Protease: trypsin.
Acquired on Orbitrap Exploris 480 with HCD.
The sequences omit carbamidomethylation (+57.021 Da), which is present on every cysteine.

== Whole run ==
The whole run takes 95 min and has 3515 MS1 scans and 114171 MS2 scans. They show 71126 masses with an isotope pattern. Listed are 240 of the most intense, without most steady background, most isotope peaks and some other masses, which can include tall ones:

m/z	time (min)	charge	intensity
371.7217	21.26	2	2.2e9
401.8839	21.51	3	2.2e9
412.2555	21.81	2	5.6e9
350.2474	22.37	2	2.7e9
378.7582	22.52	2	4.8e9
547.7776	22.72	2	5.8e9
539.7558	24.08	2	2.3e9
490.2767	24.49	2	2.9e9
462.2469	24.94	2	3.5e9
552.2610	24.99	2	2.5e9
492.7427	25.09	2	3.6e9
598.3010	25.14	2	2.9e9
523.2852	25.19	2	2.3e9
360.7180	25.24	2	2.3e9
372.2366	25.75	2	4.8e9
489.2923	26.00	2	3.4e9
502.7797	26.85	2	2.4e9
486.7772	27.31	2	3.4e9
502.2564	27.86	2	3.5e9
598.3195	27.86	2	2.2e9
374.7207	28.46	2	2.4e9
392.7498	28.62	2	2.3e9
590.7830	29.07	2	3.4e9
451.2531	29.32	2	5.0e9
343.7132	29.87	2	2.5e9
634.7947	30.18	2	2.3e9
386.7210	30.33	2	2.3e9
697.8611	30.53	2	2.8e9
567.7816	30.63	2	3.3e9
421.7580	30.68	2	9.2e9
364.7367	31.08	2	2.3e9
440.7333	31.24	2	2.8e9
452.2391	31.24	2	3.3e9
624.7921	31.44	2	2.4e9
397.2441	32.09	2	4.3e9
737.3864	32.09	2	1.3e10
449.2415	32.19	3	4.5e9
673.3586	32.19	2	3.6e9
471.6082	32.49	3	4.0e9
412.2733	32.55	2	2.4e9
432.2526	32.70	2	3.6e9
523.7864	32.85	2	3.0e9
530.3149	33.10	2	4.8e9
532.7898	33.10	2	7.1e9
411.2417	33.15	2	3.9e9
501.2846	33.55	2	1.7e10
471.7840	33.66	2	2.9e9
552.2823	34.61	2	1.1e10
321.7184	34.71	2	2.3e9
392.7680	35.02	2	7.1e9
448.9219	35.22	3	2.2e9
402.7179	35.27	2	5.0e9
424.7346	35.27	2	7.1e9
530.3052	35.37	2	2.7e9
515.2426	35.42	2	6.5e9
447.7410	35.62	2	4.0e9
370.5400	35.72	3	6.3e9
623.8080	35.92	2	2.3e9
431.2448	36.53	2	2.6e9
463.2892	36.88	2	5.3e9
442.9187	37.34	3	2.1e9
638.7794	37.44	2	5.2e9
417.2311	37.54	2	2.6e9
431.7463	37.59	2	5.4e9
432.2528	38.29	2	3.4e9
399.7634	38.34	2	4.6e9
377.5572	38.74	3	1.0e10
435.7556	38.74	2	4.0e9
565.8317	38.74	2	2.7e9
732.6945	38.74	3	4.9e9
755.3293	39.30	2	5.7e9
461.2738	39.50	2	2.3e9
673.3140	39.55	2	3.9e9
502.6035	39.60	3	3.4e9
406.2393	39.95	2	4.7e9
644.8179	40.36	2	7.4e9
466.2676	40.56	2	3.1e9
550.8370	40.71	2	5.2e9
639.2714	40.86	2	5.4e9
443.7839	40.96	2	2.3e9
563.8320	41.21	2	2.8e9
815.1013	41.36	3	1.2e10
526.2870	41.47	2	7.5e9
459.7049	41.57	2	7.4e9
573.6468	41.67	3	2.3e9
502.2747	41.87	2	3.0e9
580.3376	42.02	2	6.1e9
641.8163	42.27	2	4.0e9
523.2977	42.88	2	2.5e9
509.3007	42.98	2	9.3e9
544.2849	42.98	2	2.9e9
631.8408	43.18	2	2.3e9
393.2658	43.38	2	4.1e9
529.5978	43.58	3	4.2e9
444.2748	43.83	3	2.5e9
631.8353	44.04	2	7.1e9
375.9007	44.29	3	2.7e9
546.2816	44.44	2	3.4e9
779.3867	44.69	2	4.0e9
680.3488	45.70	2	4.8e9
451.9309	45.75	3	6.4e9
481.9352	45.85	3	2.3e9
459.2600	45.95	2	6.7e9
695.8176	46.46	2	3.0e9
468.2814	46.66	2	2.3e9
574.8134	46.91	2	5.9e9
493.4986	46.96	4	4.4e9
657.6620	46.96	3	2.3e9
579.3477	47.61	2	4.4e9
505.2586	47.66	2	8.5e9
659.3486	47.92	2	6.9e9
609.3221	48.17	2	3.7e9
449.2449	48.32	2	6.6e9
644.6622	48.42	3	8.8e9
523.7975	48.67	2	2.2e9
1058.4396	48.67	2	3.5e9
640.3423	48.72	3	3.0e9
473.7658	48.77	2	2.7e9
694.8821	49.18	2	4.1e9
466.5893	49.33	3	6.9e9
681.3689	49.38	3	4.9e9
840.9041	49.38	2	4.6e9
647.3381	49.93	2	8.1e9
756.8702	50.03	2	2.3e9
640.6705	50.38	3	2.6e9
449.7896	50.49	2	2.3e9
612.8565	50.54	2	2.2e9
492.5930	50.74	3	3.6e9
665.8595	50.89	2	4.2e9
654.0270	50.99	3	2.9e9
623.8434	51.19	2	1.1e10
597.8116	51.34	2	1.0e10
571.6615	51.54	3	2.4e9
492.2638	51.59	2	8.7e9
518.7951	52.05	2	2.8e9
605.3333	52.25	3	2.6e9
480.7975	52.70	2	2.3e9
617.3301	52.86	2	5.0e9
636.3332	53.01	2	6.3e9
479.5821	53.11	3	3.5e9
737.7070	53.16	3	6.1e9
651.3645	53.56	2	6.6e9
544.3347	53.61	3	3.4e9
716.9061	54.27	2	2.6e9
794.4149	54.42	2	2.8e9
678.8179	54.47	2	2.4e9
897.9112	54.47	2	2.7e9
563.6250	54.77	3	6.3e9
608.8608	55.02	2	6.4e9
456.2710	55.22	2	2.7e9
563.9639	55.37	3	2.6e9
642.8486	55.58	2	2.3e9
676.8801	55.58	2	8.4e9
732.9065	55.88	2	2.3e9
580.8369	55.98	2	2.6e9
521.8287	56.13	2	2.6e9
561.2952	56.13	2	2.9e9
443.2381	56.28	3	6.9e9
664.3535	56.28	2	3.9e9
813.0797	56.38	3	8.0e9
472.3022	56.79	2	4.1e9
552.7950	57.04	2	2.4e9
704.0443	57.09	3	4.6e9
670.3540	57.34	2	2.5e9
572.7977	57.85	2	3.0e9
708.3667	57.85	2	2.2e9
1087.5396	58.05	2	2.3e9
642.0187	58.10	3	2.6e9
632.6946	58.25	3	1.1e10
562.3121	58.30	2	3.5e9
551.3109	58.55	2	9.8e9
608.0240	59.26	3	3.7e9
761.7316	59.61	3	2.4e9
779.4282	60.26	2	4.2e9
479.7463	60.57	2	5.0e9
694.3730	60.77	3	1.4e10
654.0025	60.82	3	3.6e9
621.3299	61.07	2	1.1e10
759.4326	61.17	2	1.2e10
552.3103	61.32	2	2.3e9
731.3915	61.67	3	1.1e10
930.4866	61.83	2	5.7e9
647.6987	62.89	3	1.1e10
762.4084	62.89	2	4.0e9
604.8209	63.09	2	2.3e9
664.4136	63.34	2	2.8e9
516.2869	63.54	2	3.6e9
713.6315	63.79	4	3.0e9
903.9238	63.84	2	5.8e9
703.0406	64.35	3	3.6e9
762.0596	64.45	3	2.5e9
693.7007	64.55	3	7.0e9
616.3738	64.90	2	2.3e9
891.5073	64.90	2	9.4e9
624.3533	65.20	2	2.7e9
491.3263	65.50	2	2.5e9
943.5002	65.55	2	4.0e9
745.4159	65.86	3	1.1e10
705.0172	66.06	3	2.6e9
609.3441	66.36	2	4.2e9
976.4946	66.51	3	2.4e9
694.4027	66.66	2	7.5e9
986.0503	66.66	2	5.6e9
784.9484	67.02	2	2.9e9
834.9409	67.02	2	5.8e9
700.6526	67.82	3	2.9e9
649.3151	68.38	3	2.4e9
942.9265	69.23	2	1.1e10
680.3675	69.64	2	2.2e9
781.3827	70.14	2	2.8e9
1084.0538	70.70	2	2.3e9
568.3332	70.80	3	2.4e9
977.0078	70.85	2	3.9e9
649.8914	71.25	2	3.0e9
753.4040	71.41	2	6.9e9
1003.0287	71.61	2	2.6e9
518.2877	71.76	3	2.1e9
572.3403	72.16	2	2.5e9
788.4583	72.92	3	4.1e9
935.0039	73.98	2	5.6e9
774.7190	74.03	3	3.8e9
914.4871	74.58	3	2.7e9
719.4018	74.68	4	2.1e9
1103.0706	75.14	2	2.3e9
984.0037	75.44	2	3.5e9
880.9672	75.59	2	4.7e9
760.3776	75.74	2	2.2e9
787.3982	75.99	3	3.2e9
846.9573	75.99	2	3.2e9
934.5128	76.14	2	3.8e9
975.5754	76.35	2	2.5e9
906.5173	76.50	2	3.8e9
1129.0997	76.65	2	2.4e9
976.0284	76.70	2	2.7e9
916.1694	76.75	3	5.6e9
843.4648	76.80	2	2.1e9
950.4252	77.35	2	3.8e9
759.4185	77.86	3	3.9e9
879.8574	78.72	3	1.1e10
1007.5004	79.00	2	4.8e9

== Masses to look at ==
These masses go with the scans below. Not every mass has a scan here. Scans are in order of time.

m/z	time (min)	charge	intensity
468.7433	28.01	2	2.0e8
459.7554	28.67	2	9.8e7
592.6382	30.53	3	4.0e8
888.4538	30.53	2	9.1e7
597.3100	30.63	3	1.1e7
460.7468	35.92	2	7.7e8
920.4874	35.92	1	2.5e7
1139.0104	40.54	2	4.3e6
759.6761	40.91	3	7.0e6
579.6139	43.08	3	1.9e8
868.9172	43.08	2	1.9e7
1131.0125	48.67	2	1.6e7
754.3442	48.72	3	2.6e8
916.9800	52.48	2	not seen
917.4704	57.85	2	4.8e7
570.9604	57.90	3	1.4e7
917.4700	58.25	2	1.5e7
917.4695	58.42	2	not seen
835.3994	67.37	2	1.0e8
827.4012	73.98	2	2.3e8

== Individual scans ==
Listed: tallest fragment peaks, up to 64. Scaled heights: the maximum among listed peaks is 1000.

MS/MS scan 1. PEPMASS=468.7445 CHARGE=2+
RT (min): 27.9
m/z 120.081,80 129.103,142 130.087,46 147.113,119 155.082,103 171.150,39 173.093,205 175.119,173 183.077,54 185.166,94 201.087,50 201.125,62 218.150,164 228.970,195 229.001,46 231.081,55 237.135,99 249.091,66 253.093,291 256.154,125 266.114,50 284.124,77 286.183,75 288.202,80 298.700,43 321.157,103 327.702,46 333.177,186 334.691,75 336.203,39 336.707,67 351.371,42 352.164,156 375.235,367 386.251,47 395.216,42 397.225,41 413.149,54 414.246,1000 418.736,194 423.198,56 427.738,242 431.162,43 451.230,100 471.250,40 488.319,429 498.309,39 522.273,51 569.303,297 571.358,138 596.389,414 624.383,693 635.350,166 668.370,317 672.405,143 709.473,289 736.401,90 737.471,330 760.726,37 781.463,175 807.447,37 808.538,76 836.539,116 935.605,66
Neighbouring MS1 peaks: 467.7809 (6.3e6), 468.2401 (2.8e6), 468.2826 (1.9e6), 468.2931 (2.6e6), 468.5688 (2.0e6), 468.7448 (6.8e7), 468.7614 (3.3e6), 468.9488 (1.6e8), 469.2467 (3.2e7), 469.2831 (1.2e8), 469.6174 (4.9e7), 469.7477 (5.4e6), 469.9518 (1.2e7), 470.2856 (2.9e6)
Fragment matches:
a2	173.09
y1	175.12
b2-H2O	183.08
b2	201.09
b3-H2O	284.12
y2	288.20
y3	375.24
y7-H2O²⁺	395.22
b4-H2O	431.16
y4	488.32
y5-CH4SO	571.36
y5	635.35
y6-CH4SO	672.41
y6	736.40
y7	807.45
Putative peptide: EATM(+15.99)ISLR (confidence 0.99)

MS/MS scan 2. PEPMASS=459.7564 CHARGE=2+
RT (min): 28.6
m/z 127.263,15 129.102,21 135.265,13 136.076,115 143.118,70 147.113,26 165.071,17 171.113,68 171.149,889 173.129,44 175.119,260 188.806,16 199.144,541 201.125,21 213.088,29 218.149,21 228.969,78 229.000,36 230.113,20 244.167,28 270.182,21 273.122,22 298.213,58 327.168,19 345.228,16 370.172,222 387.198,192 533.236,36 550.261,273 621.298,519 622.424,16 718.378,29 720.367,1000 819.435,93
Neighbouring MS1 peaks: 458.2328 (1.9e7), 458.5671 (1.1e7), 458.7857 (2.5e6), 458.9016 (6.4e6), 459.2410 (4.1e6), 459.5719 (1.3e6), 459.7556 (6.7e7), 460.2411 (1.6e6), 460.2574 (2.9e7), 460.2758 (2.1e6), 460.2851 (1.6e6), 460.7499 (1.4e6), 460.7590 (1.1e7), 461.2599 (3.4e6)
Fragment matches:
imm. Y	136.08
int. VA-CO	143.12
int. VA	171.11
a2	171.15
y1	175.12
b2	199.14
int. PD	213.09
int. VVA	270.18
y2-NH3	273.12
b3	298.21
y3-NH3	370.17
y3	387.20
y4-NH3	533.24
y4	550.26
y5	621.30
y6	720.37
y7	819.44
Putative peptide: VVVAYPDR (confidence 0.99)

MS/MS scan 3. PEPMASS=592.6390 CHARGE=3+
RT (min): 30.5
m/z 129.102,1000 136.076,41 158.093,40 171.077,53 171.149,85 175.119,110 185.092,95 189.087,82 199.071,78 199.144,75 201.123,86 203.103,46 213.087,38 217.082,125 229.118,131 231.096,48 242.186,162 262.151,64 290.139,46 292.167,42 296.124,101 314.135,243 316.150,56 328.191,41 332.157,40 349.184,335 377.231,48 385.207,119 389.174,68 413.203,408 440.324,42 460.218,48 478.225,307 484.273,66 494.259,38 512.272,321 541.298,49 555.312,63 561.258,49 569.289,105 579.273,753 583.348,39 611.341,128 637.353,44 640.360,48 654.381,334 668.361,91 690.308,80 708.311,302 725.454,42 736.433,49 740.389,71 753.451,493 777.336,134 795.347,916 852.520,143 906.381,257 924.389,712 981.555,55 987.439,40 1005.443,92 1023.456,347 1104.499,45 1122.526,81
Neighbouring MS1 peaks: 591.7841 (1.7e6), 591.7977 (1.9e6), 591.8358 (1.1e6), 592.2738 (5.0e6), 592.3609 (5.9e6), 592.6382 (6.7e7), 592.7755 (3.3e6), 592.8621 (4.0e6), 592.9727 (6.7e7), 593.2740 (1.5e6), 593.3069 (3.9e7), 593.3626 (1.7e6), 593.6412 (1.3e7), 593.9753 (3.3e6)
Fragment matches:
y1-NH3	158.09
int. VV-CO	171.15
y1	175.12
int. PS	185.09
int. SE-CO	189.09
int. SE-H2O	199.07
int. VV	199.14
int. EV-CO	201.12
int. ET-CO	203.10
int. ET-H2O	213.09
int. SE	217.08
int. EV	229.12
int. ET	231.10
b2	242.19
y2	262.15
y5²⁺	290.14
int. PSE-H2O	296.12
int. PSE	314.14
int. SEV	316.15
y3-NH3	332.16
y3	349.18
b7²⁺	377.23
y7-H2O²⁺	389.17
int. PSEV	413.20
y4-H2O	460.22
y4	478.23
int. PSEVV	512.27
b5	555.31
y5-H2O	561.26
y5	579.27
int. PSEVVV	611.34
b6-NH3	637.35
b6	654.38
y6-H2O	690.31
y6	708.31
a7	725.45
b7	753.45
y7-H2O	777.34
y7	795.35
b8	852.52
y8-H2O	906.38
y8	924.39
b9	981.56
y9-H2O	1005.44
y9	1023.46
y10	1122.53
Putative peptide: LKPSEVVVESETESSR (confidence 0.98)

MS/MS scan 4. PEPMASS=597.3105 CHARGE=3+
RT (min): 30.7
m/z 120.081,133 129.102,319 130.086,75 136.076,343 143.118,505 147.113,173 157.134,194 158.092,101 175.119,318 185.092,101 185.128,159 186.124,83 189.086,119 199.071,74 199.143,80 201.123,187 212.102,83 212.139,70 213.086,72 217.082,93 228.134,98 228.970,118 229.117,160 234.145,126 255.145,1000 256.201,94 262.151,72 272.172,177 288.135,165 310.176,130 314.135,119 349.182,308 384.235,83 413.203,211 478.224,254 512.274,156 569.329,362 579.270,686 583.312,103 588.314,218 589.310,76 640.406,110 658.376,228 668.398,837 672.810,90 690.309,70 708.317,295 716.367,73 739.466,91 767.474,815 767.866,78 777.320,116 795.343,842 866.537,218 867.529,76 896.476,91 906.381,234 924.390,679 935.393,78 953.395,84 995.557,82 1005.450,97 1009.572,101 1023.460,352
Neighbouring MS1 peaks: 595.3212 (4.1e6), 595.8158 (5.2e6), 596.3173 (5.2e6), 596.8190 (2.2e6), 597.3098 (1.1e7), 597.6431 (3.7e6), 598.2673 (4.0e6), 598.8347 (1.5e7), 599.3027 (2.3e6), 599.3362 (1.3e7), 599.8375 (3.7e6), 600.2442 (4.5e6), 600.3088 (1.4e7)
Against scan 3, the neutral mass is about 14.01 Da heavier. Shared peaks include scan 3's y2, y3, y4, y5, y6, y7, y8 and y9. Moved by the same mass, divided by the ion's charge: scan 3's b2 to 256.20, b5 to 569.33, b6 to 668.40, b7 to 767.47, b7²⁺ to 384.24.
Fragment matches:
y1-NH3	158.09
y1	175.12
int. PS	185.09
int. SE-CO	189.09
int. SE-H2O	199.07
int. VV	199.14
int. EV-CO	201.12
int. SE	217.08
int. EV	229.12
b2	256.20
y2	262.15
int. PSE	314.14
y3	349.18
b7²⁺	384.24
int. PSEV	413.20
y4	478.22
int. PSEVV	512.27
b5	569.33
y5	579.27
a6	640.41
b6	668.40
y6-H2O	690.31
y6	708.32
a7	739.47
b7	767.47
y14²⁺	767.87
y7	795.34
b8	866.54
y8-H2O	906.38
y8	924.39
y9-H2O	1005.45
y9	1023.46
Putative peptide: LK(+14.02)PSEVVVESETESSR (confidence 0.85)

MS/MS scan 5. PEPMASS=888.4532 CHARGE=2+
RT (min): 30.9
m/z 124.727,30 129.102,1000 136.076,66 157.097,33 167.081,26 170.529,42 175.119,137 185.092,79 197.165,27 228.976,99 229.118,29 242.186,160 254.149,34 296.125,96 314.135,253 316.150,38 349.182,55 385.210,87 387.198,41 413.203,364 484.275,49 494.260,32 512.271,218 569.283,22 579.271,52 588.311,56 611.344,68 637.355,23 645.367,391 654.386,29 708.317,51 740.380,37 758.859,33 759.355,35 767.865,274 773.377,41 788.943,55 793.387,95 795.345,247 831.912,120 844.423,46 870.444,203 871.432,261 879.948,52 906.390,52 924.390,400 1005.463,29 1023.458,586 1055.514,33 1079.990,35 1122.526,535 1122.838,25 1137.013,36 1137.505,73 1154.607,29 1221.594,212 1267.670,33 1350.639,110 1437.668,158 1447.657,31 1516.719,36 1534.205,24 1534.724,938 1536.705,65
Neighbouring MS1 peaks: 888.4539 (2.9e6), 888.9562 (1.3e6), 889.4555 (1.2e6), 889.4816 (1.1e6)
Same neutral mass as scan 3, at another charge and at about the same time. The peaks in common include scan 3's y1, y3, y5, y6, y7, y8, y9 and y10.
Fragment matches:
int. PS-CO	157.10
int. PS-H2O	167.08
y1	175.12
int. PS	185.09
int. EV	229.12
b2	242.19
int. PSE-H2O	296.13
int. PSE	314.14
int. SEV	316.15
y3	349.18
int. PSEV	413.20
int. PSEVV	512.27
y5	579.27
int. PSEVVV	611.34
b6-NH3	637.36
b6	654.39
y6	708.32
y14-H2O²⁺	758.86
y14-NH3²⁺	759.36
y14²⁺	767.87
y7	795.35
y15²⁺	831.91
parent-NH3²⁺	879.95
y8	924.39
y9	1023.46
y10	1122.53
y11	1221.59
y12	1350.64
y13	1437.67
y14-H2O	1516.72
y14	1534.72
Putative peptide: LKPSEVVVESETESSR (confidence 0.99)

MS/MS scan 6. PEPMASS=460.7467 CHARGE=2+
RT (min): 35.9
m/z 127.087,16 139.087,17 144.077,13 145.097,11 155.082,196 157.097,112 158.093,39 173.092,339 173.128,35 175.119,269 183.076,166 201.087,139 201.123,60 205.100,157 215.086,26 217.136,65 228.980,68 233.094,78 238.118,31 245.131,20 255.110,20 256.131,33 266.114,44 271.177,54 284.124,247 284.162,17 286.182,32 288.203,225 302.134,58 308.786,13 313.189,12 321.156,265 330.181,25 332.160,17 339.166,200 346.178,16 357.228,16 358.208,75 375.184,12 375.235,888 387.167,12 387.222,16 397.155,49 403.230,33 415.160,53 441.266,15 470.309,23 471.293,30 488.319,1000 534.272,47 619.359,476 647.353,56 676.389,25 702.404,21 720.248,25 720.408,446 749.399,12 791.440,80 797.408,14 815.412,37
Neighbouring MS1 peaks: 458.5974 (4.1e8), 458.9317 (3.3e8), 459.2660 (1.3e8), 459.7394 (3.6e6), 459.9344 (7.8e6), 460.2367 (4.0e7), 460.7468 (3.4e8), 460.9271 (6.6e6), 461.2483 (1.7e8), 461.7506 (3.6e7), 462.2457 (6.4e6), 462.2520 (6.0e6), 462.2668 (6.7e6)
Against scan 1, the neutral mass is about 16.00 Da lighter. Shared peaks include scan 1's b2, y1, y2, y3 and y4. Shifted by that mass: that scan's y5 to 619.36, y6 to 720.41, y7 to 791.44.
Fragment matches:
y1-NH3	158.09
a2	173.09
int. IS-CO	173.13
y1	175.12
b2-H2O	183.08
b2	201.09
int. IS	201.12
int. TM-CO	205.10
int. TM-H2O	215.09
int. MI-CO	217.14
int. TM	233.09
int. MI	245.13
y2-NH3	271.18
b3-H2O	284.12
y2	288.20
b3	302.13
int. TMI	346.18
y3-H2O	357.23
y3-NH3	358.21
y3	375.24
y7-H2O²⁺	387.22
b4-H2O	415.16
y4-H2O	470.31
y4-NH3	471.29
y4	488.32
y5	619.36
y6	720.41
y7	791.44
Putative peptide: EATMISLR (confidence 0.99)

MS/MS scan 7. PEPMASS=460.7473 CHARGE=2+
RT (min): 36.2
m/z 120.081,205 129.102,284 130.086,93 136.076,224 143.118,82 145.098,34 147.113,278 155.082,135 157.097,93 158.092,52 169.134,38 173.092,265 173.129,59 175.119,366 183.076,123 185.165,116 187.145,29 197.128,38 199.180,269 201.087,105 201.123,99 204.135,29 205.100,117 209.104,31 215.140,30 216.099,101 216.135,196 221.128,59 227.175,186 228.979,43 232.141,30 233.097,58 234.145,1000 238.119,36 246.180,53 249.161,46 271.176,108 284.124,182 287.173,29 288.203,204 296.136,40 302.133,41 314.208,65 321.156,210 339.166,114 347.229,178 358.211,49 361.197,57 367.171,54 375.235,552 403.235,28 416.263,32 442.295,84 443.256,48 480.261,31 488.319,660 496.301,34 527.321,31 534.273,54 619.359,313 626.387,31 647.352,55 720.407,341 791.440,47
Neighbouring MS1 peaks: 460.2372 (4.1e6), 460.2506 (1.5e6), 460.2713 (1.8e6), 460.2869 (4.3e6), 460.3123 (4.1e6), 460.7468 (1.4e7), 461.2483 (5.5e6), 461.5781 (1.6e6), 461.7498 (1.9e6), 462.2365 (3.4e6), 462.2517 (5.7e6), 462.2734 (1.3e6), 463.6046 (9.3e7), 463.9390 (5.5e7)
The same precursor as scan 6 and at about the same time. The peaks in common include that scan's b3, y1, y2, y3, y4, y5, y6 and y7.
Fragment matches:
y1-NH3	158.09
a2	173.09
y1	175.12
b2-H2O	183.08
b2	201.09
y2-NH3	271.18
b3-H2O	284.12
y2	288.20
b3	302.13
int. ISL	314.21
y3-NH3	358.21
y3	375.24
y4	488.32
y5	619.36
y6	720.41
y7	791.44
Putative peptide: EATMISLR (confidence 0.99)

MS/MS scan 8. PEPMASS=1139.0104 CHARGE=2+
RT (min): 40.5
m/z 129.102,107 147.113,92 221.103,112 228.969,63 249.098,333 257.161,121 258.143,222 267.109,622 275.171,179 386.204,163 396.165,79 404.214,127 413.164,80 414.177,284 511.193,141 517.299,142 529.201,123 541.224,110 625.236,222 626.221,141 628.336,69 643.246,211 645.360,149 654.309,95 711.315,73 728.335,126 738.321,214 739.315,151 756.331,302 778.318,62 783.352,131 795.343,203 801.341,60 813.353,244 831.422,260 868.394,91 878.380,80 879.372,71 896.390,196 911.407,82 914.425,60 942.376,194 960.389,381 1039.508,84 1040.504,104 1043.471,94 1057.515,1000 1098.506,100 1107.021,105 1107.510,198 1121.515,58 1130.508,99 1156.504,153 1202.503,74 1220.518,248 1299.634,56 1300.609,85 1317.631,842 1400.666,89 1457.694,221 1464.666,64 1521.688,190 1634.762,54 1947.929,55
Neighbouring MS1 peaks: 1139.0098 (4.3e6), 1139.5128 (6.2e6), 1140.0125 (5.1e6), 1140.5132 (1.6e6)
Fragment matches:
y1-H2O	129.10
y1	147.11
b2-H2O	249.10
y2-H2O	257.16
y2-NH3	258.14
b2	267.11
y2	275.17
y3-H2O	386.20
b3-H2O	396.17
y3	404.21
int. PEGE	413.16
b3	414.18
b4-H2O	511.19
y4	517.30
b4	529.20
int. PEGEQ	541.22
b5-H2O	625.24
b5-NH3	626.22
y5-NH3	628.34
b5	643.25
y5	645.36
int. PEGEQL	654.31
a6	728.34
b6-H2O	738.32
b6	756.33
b7-H2O	795.34
b7	813.35
y7	831.42
b8-CH4SO	896.39
b8-H2O	942.38
b8	960.39
y9-H2O	1039.51
y9-H2O 13C	1040.50
y9	1057.52
b10-CH4SO	1156.50
b10-H2O	1202.50
y11-NH3	1300.61
y11	1317.63
y12-CH4SO	1400.67
y13-CH4SO	1457.69
y12	1464.67
y13	1521.69
y14	1634.76
Putative peptide: EHFDNLGM(+15.99)PYPEGEQLEQK (confidence 0.99)

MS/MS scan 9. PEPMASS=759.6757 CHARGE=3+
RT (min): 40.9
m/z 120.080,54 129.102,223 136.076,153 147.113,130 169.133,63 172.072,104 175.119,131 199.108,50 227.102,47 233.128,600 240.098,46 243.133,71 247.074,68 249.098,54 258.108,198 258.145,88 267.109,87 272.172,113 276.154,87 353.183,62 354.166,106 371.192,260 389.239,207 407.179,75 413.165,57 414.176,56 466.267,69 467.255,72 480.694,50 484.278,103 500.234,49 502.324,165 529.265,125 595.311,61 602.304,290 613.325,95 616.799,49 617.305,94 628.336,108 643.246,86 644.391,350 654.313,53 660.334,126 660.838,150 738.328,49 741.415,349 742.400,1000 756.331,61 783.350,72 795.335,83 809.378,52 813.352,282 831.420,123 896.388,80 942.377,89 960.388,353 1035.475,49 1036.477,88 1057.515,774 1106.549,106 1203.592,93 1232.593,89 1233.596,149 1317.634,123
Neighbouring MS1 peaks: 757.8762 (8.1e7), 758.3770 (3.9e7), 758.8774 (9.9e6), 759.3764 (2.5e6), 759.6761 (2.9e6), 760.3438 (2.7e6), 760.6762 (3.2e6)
The same neutral mass as scan 8, at another charge and at about the same time. Shared peaks include scan 8's b5, b6, b7, b8, y1, y7, y9 and y11.
Fragment matches:
imm. F	120.08
y1-H2O	129.10
imm. Y	136.08
y1	147.11
b2-H2O	249.10
y2-NH3	258.15
b2	267.11
int. EQL-H2O	353.18
int. EQL	371.19
b7²⁺	407.18
int. PEGE	413.17
b3	414.18
b8²⁺	480.69
int. EQLE	500.23
y9²⁺	529.27
y5-NH3	628.34
b5	643.25
int. PEGEQL	654.31
b6	756.33
b7-H2O	795.34
y14-NH3²⁺	809.38
b7	813.35
y7	831.42
b8-CH4SO	896.39
b8-H2O	942.38
b8	960.39
y9	1057.52
y11	1317.63
Putative peptide: EHFDNLGM(+15.99)PYPEGEQLEQK (confidence 0.98)

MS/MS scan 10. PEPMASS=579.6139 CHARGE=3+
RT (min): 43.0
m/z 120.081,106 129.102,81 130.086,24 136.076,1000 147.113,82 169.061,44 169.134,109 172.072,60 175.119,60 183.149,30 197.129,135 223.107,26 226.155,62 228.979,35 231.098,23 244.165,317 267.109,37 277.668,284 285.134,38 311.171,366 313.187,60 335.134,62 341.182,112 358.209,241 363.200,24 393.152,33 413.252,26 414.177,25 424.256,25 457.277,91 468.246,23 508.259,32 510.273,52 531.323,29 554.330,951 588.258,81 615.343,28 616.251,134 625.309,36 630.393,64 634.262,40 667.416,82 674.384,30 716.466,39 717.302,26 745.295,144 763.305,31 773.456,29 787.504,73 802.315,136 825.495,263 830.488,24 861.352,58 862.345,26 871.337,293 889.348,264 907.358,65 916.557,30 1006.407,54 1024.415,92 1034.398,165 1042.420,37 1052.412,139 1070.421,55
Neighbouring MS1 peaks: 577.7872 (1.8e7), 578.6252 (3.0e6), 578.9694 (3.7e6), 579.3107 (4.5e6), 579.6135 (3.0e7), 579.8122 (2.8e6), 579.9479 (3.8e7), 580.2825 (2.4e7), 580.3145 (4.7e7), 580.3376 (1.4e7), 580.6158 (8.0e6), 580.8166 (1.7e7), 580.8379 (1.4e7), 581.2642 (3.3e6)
Fragment matches:
imm. F	120.08
y1-H2O	129.10
y1-NH3	130.09
imm. Y	136.08
y1	147.11
b2-H2O	169.06
int. PV-CO	169.13
int. PV	197.13
y2-H2O	226.16
y2	244.17
int. HE	267.11
y5²⁺	277.67
int. FH	285.13
int. PVN	311.17
y3-NH3	341.18
y3	358.21
int. FHE	414.18
int. LPVN	424.26
y4	457.28
y5	554.33
b5-H2O	616.25
b5	634.26
y6	667.42
b6-H2O	745.30
b6	763.31
b7-H2O	802.32
b8-H2O	889.35
b8	907.36
a9	1042.42
b9-H2O	1052.41
b9	1070.42
Putative peptide: EGYFHEGSYLPVNPK (confidence 0.99)

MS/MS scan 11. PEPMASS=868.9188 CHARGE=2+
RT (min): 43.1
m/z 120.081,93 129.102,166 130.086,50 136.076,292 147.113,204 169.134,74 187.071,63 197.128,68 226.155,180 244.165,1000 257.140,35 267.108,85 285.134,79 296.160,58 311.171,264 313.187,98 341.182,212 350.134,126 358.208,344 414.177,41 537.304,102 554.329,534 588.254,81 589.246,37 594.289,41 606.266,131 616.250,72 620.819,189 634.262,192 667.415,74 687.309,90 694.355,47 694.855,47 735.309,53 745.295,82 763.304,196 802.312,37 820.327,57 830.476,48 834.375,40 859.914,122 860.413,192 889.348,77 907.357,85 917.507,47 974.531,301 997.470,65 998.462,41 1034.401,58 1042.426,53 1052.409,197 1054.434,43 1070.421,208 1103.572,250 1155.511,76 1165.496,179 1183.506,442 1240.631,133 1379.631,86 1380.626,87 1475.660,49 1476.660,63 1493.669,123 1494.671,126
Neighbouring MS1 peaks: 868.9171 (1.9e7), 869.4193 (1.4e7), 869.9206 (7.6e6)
The same neutral mass as scan 10, at another charge and at about the same time. Shared peaks include scan 10's b6, b8, b9, y1, y2, y3, y5 and y6.
Fragment matches:
imm. F	120.08
y1-H2O	129.10
y1-NH3	130.09
imm. Y	136.08
y1	147.11
int. PV-CO	169.13
b2	187.07
int. PV	197.13
y2-H2O	226.16
y2	244.17
int. FH-CO	257.14
int. HE	267.11
int. FH	285.13
int. PVN	311.17
y3-NH3	341.18
b3	350.13
y3	358.21
int. FHE	414.18
y5-NH3	537.30
y5	554.33
a5	606.27
b5-H2O	616.25
y11²⁺	620.82
b5	634.26
y6	667.42
y12²⁺	694.36
y12²⁺ 13C	694.86
a6	735.31
b6-H2O	745.30
b6	763.30
b7-H2O	802.31
b7	820.33
y7	830.48
parent-H2O²⁺	859.91
parent-H2O²⁺ 13C	860.41
b8-H2O	889.35
b8	907.36
y8	917.51
y9	974.53
a9	1042.43
b9-H2O	1052.41
b9	1070.42
y10	1103.57
a10	1155.51
b10-H2O	1165.50
b10	1183.51
y11	1240.63
b12	1379.63
b12 13C	1380.63
b13-H2O	1475.66
b13-H2O 13C	1476.66
b13	1493.67
b13 13C	1494.67
Putative peptide: EGYFHEGSYLPVNPK (confidence 0.99)

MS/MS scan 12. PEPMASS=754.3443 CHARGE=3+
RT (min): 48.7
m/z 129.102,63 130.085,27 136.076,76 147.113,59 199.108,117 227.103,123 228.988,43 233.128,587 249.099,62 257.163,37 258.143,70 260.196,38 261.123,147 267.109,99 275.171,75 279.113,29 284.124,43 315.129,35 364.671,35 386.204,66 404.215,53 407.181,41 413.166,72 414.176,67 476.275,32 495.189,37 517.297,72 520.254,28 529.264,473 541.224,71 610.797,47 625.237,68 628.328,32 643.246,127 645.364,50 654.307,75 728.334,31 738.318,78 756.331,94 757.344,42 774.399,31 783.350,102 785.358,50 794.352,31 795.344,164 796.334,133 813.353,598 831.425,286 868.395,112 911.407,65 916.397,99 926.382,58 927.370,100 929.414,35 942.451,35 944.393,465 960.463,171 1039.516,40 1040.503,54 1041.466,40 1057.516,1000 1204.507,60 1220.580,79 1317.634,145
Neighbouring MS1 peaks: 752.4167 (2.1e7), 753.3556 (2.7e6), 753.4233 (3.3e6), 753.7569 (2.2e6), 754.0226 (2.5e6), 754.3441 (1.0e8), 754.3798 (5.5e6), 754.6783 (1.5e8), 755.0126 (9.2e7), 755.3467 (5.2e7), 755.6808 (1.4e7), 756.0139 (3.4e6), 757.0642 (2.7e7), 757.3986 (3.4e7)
Against scan 9, this peptide measures about 15.99 Da lighter. Shared peaks include that scan's b6, b7, b7²⁺, y1, y7, y9, y9²⁺ and y11. Moved by the same mass: that scan's b8 to 944.39.
Fragment matches:
y1-H2O	129.10
y1-NH3	130.09
imm. Y	136.08
y1	147.11
int. PE-CO	199.11
int. PE	227.10
int. PY-CO	233.13
b2-H2O	249.10
y2-H2O	257.16
y2-NH3	258.14
int. PY	261.12
b2	267.11
y2	275.17
int. PEG	284.12
int. GEQ	315.13
y3-H2O	386.20
y3	404.22
b7²⁺	407.18
int. PEGE	413.17
b3	414.18
y4	517.30
y9-H2O²⁺	520.25
y9²⁺	529.26
int. PEGEQ	541.22
y10²⁺	610.80
b5-H2O	625.24
y5-NH3	628.33
b5	643.25
y5	645.36
int. PEGEQL	654.31
a6	728.33
b6-H2O	738.32
b6	756.33
y6	774.40
a7	785.36
b7-H2O	795.34
b7-NH3	796.33
b7	813.35
y7	831.43
a8	916.40
b8-H2O	926.38
b8-NH3	927.37
b16²⁺	929.41
y8-H2O	942.45
b8	944.39
y8	960.46
y9-H2O	1039.52
y9	1057.52
b10	1204.51
y10	1220.58
y11	1317.63
Putative peptide: EHFDNLGMPYPEGEQLEQK (confidence 0.99)

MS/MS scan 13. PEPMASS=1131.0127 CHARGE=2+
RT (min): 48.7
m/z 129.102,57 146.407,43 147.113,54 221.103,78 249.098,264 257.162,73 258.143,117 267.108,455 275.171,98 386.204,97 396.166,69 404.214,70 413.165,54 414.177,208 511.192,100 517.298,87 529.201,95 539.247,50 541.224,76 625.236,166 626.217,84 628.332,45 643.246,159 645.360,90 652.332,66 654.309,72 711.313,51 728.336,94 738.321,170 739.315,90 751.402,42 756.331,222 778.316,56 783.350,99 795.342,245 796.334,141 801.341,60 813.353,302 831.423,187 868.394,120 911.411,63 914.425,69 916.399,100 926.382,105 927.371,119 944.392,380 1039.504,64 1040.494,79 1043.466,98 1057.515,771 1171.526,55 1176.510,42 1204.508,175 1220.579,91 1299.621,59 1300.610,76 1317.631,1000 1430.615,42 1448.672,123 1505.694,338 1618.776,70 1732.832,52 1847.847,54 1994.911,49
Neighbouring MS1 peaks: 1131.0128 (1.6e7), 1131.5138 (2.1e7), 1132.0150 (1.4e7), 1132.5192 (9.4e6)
Same neutral mass as scan 12, at another charge and at about the same time. Shared peaks include scan 12's y2, y3, y4, y5, y7, y9, y10 and y11.
Fragment matches:
y1-H2O	129.10
y1	147.11
b2-H2O	249.10
y2-H2O	257.16
y2-NH3	258.14
b2	267.11
y2	275.17
y3-H2O	386.20
b3-H2O	396.17
y3	404.21
int. PEGE	413.17
b3	414.18
b4-H2O	511.19
y4	517.30
b4	529.20
int. PEGEQ	541.22
b5-H2O	625.24
b5-NH3	626.22
y5-NH3	628.33
b5	643.25
y5	645.36
int. PEGEQL	654.31
a6	728.34
b6-H2O	738.32
b6	756.33
b7-H2O	795.34
b7	813.35
y7	831.42
a8	916.40
b8-H2O	926.38
b8-NH3	927.37
b8	944.39
y9-H2O	1039.50
y9-NH3	1040.49
y9	1057.52
a10	1176.51
b10	1204.51
y10	1220.58
y11-H2O	1299.62
y11-NH3	1300.61
y11	1317.63
b12	1430.62
y12	1448.67
y13	1505.69
y14	1618.78
y15	1732.83
y16	1847.85
y17	1994.91
Putative peptide: EHFDNLGMPYPEGEQLEQK (confidence 0.99)

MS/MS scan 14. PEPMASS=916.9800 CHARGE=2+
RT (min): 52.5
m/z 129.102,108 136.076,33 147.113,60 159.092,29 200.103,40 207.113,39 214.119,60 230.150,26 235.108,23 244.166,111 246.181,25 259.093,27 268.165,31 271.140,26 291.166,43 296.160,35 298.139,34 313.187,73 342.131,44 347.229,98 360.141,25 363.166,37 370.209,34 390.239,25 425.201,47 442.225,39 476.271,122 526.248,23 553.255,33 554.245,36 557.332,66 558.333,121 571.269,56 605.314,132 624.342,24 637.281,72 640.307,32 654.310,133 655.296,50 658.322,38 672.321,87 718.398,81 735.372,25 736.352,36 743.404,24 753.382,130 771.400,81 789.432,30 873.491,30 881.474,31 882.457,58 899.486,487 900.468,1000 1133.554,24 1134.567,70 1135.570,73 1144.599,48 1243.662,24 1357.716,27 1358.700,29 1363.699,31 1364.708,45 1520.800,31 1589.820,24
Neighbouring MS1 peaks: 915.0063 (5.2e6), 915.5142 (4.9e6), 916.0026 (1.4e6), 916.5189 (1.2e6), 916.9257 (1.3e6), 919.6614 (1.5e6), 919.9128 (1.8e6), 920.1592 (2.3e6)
Fragment matches:
y1-H2O	129.10
y1	147.11
a2	207.11
b2	235.11
y3	291.17
b3	363.17
y4	390.24
y11	1144.60
y12	1243.66
y13	1357.72
Putative peptide: SFQLNVDQGQVNLVGSK (confidence 0.90)

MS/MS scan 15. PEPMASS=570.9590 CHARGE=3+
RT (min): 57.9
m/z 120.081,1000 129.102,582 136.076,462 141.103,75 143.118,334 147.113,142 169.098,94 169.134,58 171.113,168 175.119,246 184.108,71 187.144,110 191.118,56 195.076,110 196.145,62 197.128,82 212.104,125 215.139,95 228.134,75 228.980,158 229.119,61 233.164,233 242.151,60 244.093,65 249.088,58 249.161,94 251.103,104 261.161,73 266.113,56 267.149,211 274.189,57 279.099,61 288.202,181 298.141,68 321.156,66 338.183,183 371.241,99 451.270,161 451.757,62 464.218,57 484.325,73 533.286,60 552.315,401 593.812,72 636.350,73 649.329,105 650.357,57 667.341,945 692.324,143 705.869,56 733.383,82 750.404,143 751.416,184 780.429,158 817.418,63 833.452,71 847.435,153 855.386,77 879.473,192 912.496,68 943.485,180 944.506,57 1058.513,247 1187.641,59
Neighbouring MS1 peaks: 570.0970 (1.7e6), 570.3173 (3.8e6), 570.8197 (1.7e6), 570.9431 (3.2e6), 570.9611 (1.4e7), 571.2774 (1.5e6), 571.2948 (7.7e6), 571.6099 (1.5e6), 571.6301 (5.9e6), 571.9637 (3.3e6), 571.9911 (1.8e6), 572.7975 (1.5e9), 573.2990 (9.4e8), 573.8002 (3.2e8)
Fragment matches:
imm. Y	136.08
y1	175.12
a2	184.11
b2-NH3	195.08
b2	212.10
b3-NH3	266.11
int. PAE	298.14
y2-NH3	321.16
y2	338.18
y3	451.27
y4	552.32
y9²⁺	593.81
y5-H2O	649.33
y10²⁺	650.36
y5	667.34
y11-H2O²⁺	705.87
y12²⁺	750.40
y6	780.43
y7	943.49
y8	1058.51
Putative peptide: NPAELKDYIDTLYR (confidence 0.99)

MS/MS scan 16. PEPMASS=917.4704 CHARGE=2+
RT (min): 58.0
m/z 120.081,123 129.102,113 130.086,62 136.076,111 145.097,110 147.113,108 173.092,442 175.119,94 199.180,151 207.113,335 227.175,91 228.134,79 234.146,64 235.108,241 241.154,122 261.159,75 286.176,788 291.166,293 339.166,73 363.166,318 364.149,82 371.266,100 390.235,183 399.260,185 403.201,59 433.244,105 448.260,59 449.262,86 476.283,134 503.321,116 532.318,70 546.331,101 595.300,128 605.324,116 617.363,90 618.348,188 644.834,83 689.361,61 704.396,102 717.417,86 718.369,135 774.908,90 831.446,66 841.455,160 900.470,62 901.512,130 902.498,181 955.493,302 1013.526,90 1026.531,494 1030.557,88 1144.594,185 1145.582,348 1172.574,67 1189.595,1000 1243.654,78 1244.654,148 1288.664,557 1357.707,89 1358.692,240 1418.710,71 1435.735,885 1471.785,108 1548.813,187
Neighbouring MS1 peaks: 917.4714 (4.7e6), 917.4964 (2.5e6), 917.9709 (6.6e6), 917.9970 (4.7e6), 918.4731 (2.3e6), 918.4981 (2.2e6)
Against scan 14, this peptide measures about 0.98 Da heavier. Recurring here: that scan's b2, b3, y1, y3 and y4. Shifted by that mass: that scan's y11 to 1145.58, y12 to 1244.65, y13 to 1358.69.
Fragment matches:
imm. F	120.08
y1-H2O	129.10
y1-NH3	130.09
y1	147.11
a2	207.11
y2	234.15
b2	235.11
y3	291.17
b3	363.17
y4	390.24
y5	503.32
y6	618.35
b6	689.36
y7	717.42
y9	902.50
y10-NH3	1013.53
y10	1030.56
y11	1145.58
y12	1244.65
y13	1358.69
y14	1471.79
Putative peptide: SFQLNVDQGQVN(+0.98)LVGSK (confidence 0.98)

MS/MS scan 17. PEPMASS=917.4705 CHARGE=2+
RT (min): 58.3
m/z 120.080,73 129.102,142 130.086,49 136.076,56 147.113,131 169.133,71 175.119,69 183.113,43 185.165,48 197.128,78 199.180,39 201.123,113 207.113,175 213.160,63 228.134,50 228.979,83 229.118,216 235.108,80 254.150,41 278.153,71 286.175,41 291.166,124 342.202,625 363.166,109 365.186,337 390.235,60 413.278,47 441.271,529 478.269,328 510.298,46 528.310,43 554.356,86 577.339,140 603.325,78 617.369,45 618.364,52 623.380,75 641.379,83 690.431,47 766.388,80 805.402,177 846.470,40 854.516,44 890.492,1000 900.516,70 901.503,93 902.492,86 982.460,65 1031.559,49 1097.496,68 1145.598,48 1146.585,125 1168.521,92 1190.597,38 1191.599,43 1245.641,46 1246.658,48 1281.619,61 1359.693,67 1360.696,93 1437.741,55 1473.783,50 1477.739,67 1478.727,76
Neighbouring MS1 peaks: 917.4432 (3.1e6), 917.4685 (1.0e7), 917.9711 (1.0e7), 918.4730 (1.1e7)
Fragment matches:
imm. F	120.08
y1-H2O	129.10
y1-NH3	130.09
y1	147.11
a2	207.11
b2	235.11
y3	291.17
b3	363.17
y4	390.24
y6	617.37
y9	902.49
Putative peptide: SFQLNVDQGQ(+0.98)VNLVGSK (confidence 0.40); else SFQLNVDQ(+0.98)GQVNLVGSK (confidence 0.25); else SFQLN(+0.98)VDQGQVNLVGSK (confidence 0.10); else SFQLNVDQGQVN(+0.98)LVGSK (confidence 0.05)
Same sequence; the site is what is uncertain.

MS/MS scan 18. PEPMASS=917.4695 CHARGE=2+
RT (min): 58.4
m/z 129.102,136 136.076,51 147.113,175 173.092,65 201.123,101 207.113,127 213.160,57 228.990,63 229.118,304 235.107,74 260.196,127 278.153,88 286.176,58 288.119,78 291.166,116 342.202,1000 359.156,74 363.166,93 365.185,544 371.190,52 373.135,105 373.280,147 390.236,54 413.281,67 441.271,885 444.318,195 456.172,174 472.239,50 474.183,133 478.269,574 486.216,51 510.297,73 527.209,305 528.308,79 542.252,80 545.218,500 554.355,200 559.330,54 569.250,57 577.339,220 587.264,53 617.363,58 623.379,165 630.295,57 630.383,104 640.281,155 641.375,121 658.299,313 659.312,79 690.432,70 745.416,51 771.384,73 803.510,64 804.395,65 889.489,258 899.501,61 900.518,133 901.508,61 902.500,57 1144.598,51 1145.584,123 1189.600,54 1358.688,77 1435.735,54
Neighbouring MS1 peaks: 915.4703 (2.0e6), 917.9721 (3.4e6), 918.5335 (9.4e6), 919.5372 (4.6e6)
Fragment matches:
y1-H2O	129.10
y1	147.11
a2	207.11
b2	235.11
y3	291.17
b3	363.17
y4	390.24
y6	617.36
b7	804.40
y9	901.51
y11	1145.58
y13	1358.69
Putative peptide: SFQLNVDQ(+0.98)GQVNLVGSK (confidence 0.45); else SFQLNVDQGQ(+0.98)VNLVGSK (confidence 0.30); else SFQLN(+0.98)VDQGQVNLVGSK (confidence 0.10)
Same sequence; the site is what is uncertain.

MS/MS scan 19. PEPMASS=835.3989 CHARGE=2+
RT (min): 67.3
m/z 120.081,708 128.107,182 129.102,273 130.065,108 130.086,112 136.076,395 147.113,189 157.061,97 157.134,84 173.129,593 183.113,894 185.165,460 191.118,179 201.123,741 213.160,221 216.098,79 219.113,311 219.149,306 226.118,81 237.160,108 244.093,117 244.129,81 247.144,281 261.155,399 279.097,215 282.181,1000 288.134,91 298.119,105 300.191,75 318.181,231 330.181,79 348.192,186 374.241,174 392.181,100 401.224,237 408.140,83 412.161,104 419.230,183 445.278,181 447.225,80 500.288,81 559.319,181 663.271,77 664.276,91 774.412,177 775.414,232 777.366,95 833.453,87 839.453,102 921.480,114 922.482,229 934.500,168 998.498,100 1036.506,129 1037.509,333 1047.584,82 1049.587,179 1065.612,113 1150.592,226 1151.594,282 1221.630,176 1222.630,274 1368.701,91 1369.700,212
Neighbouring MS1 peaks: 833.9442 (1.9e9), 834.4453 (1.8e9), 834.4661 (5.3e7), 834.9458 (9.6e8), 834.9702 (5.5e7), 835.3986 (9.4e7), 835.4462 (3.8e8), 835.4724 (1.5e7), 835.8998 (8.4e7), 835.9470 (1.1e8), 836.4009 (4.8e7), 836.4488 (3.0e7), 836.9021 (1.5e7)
Fragment matches:
imm. F	120.08
a2	288.13
b2-H2O	298.12
b3-H2O	412.16
y7-CH4SO	833.45
y8-CH4SO	934.50
y8	998.50
y9-CH4SO	1047.58
y10-H2O	1222.63
Putative peptide: EWNELTSDFIIM(+15.99)R (confidence 0.60)

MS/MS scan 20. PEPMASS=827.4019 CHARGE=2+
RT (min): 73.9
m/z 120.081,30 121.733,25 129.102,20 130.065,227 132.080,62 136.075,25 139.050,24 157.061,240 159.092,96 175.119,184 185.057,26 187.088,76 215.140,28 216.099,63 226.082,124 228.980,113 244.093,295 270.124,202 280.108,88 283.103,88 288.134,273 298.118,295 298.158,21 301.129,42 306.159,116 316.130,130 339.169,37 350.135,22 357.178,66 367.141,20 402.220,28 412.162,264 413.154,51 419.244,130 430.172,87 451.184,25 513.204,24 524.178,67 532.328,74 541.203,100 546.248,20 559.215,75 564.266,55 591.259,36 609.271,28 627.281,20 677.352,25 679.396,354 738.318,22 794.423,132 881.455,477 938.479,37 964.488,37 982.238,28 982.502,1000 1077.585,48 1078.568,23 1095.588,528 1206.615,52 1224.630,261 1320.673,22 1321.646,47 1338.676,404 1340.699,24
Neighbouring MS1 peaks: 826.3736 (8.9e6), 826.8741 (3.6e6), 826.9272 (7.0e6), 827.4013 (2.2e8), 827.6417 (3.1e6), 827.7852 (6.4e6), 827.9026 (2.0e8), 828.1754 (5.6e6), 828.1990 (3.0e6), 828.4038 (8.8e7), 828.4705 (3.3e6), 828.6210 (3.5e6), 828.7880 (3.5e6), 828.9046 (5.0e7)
Fragment matches:
imm. F	120.08
imm. W	159.09
y1	175.12
int. LT	215.14
int. NE-CO	216.10
int. NE-H2O	226.08
int. NE	244.09
a2	288.13
b2-H2O	298.12
int. WN	301.13
y2	306.16
b2	316.13
int. NEL-H2O	339.17
int. SDF	350.14
int. NEL	357.18
y3-NH3	402.22
b3-H2O	412.16
y3	419.24
b3	430.17
int. TSDF	451.18
y4	532.33
b4-H2O	541.20
b4	559.22
y5	679.40
y6	794.42
y7	881.46
y8-H2O	964.49
y8	982.50
y9-H2O	1077.59
y9-NH3	1078.57
y9	1095.59
y10-H2O	1206.62
y10	1224.63
y11-H2O	1320.67
y11-NH3	1321.65
y11	1338.68
Putative peptide: EWNELTSDFIIMR (confidence 0.99)

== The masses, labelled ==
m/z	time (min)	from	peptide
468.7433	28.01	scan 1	EATM(+15.99)ISLR
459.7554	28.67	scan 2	VVVAYPDR
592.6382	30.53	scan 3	LKPSEVVVESETESSR
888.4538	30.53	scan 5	LKPSEVVVESETESSR
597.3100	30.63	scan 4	LK(+14.02)PSEVVVESETESSR
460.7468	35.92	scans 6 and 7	EATMISLR
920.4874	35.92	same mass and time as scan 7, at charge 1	EATMISLR
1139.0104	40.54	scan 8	EHFDNLGM(+15.99)PYPEGEQLEQK
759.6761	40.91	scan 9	EHFDNLGM(+15.99)PYPEGEQLEQK
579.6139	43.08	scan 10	EGYFHEGSYLPVNPK
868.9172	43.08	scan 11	EGYFHEGSYLPVNPK
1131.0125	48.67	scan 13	EHFDNLGMPYPEGEQLEQK
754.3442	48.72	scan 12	EHFDNLGMPYPEGEQLEQK
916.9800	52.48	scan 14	SFQLNVDQGQVNLVGSK
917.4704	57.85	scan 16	SFQLNVDQGQVN(+0.98)LVGSK
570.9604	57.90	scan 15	NPAELKDYIDTLYR
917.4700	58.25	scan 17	SFQLNVDQGQ(+0.98)VNLVGSK (site uncertain)
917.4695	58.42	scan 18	SFQLNVDQ(+0.98)GQVNLVGSK (site uncertain)
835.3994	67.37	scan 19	EWNELTSDFIIM(+15.99)R (uncertain)
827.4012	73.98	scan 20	EWNELTSDFIIMR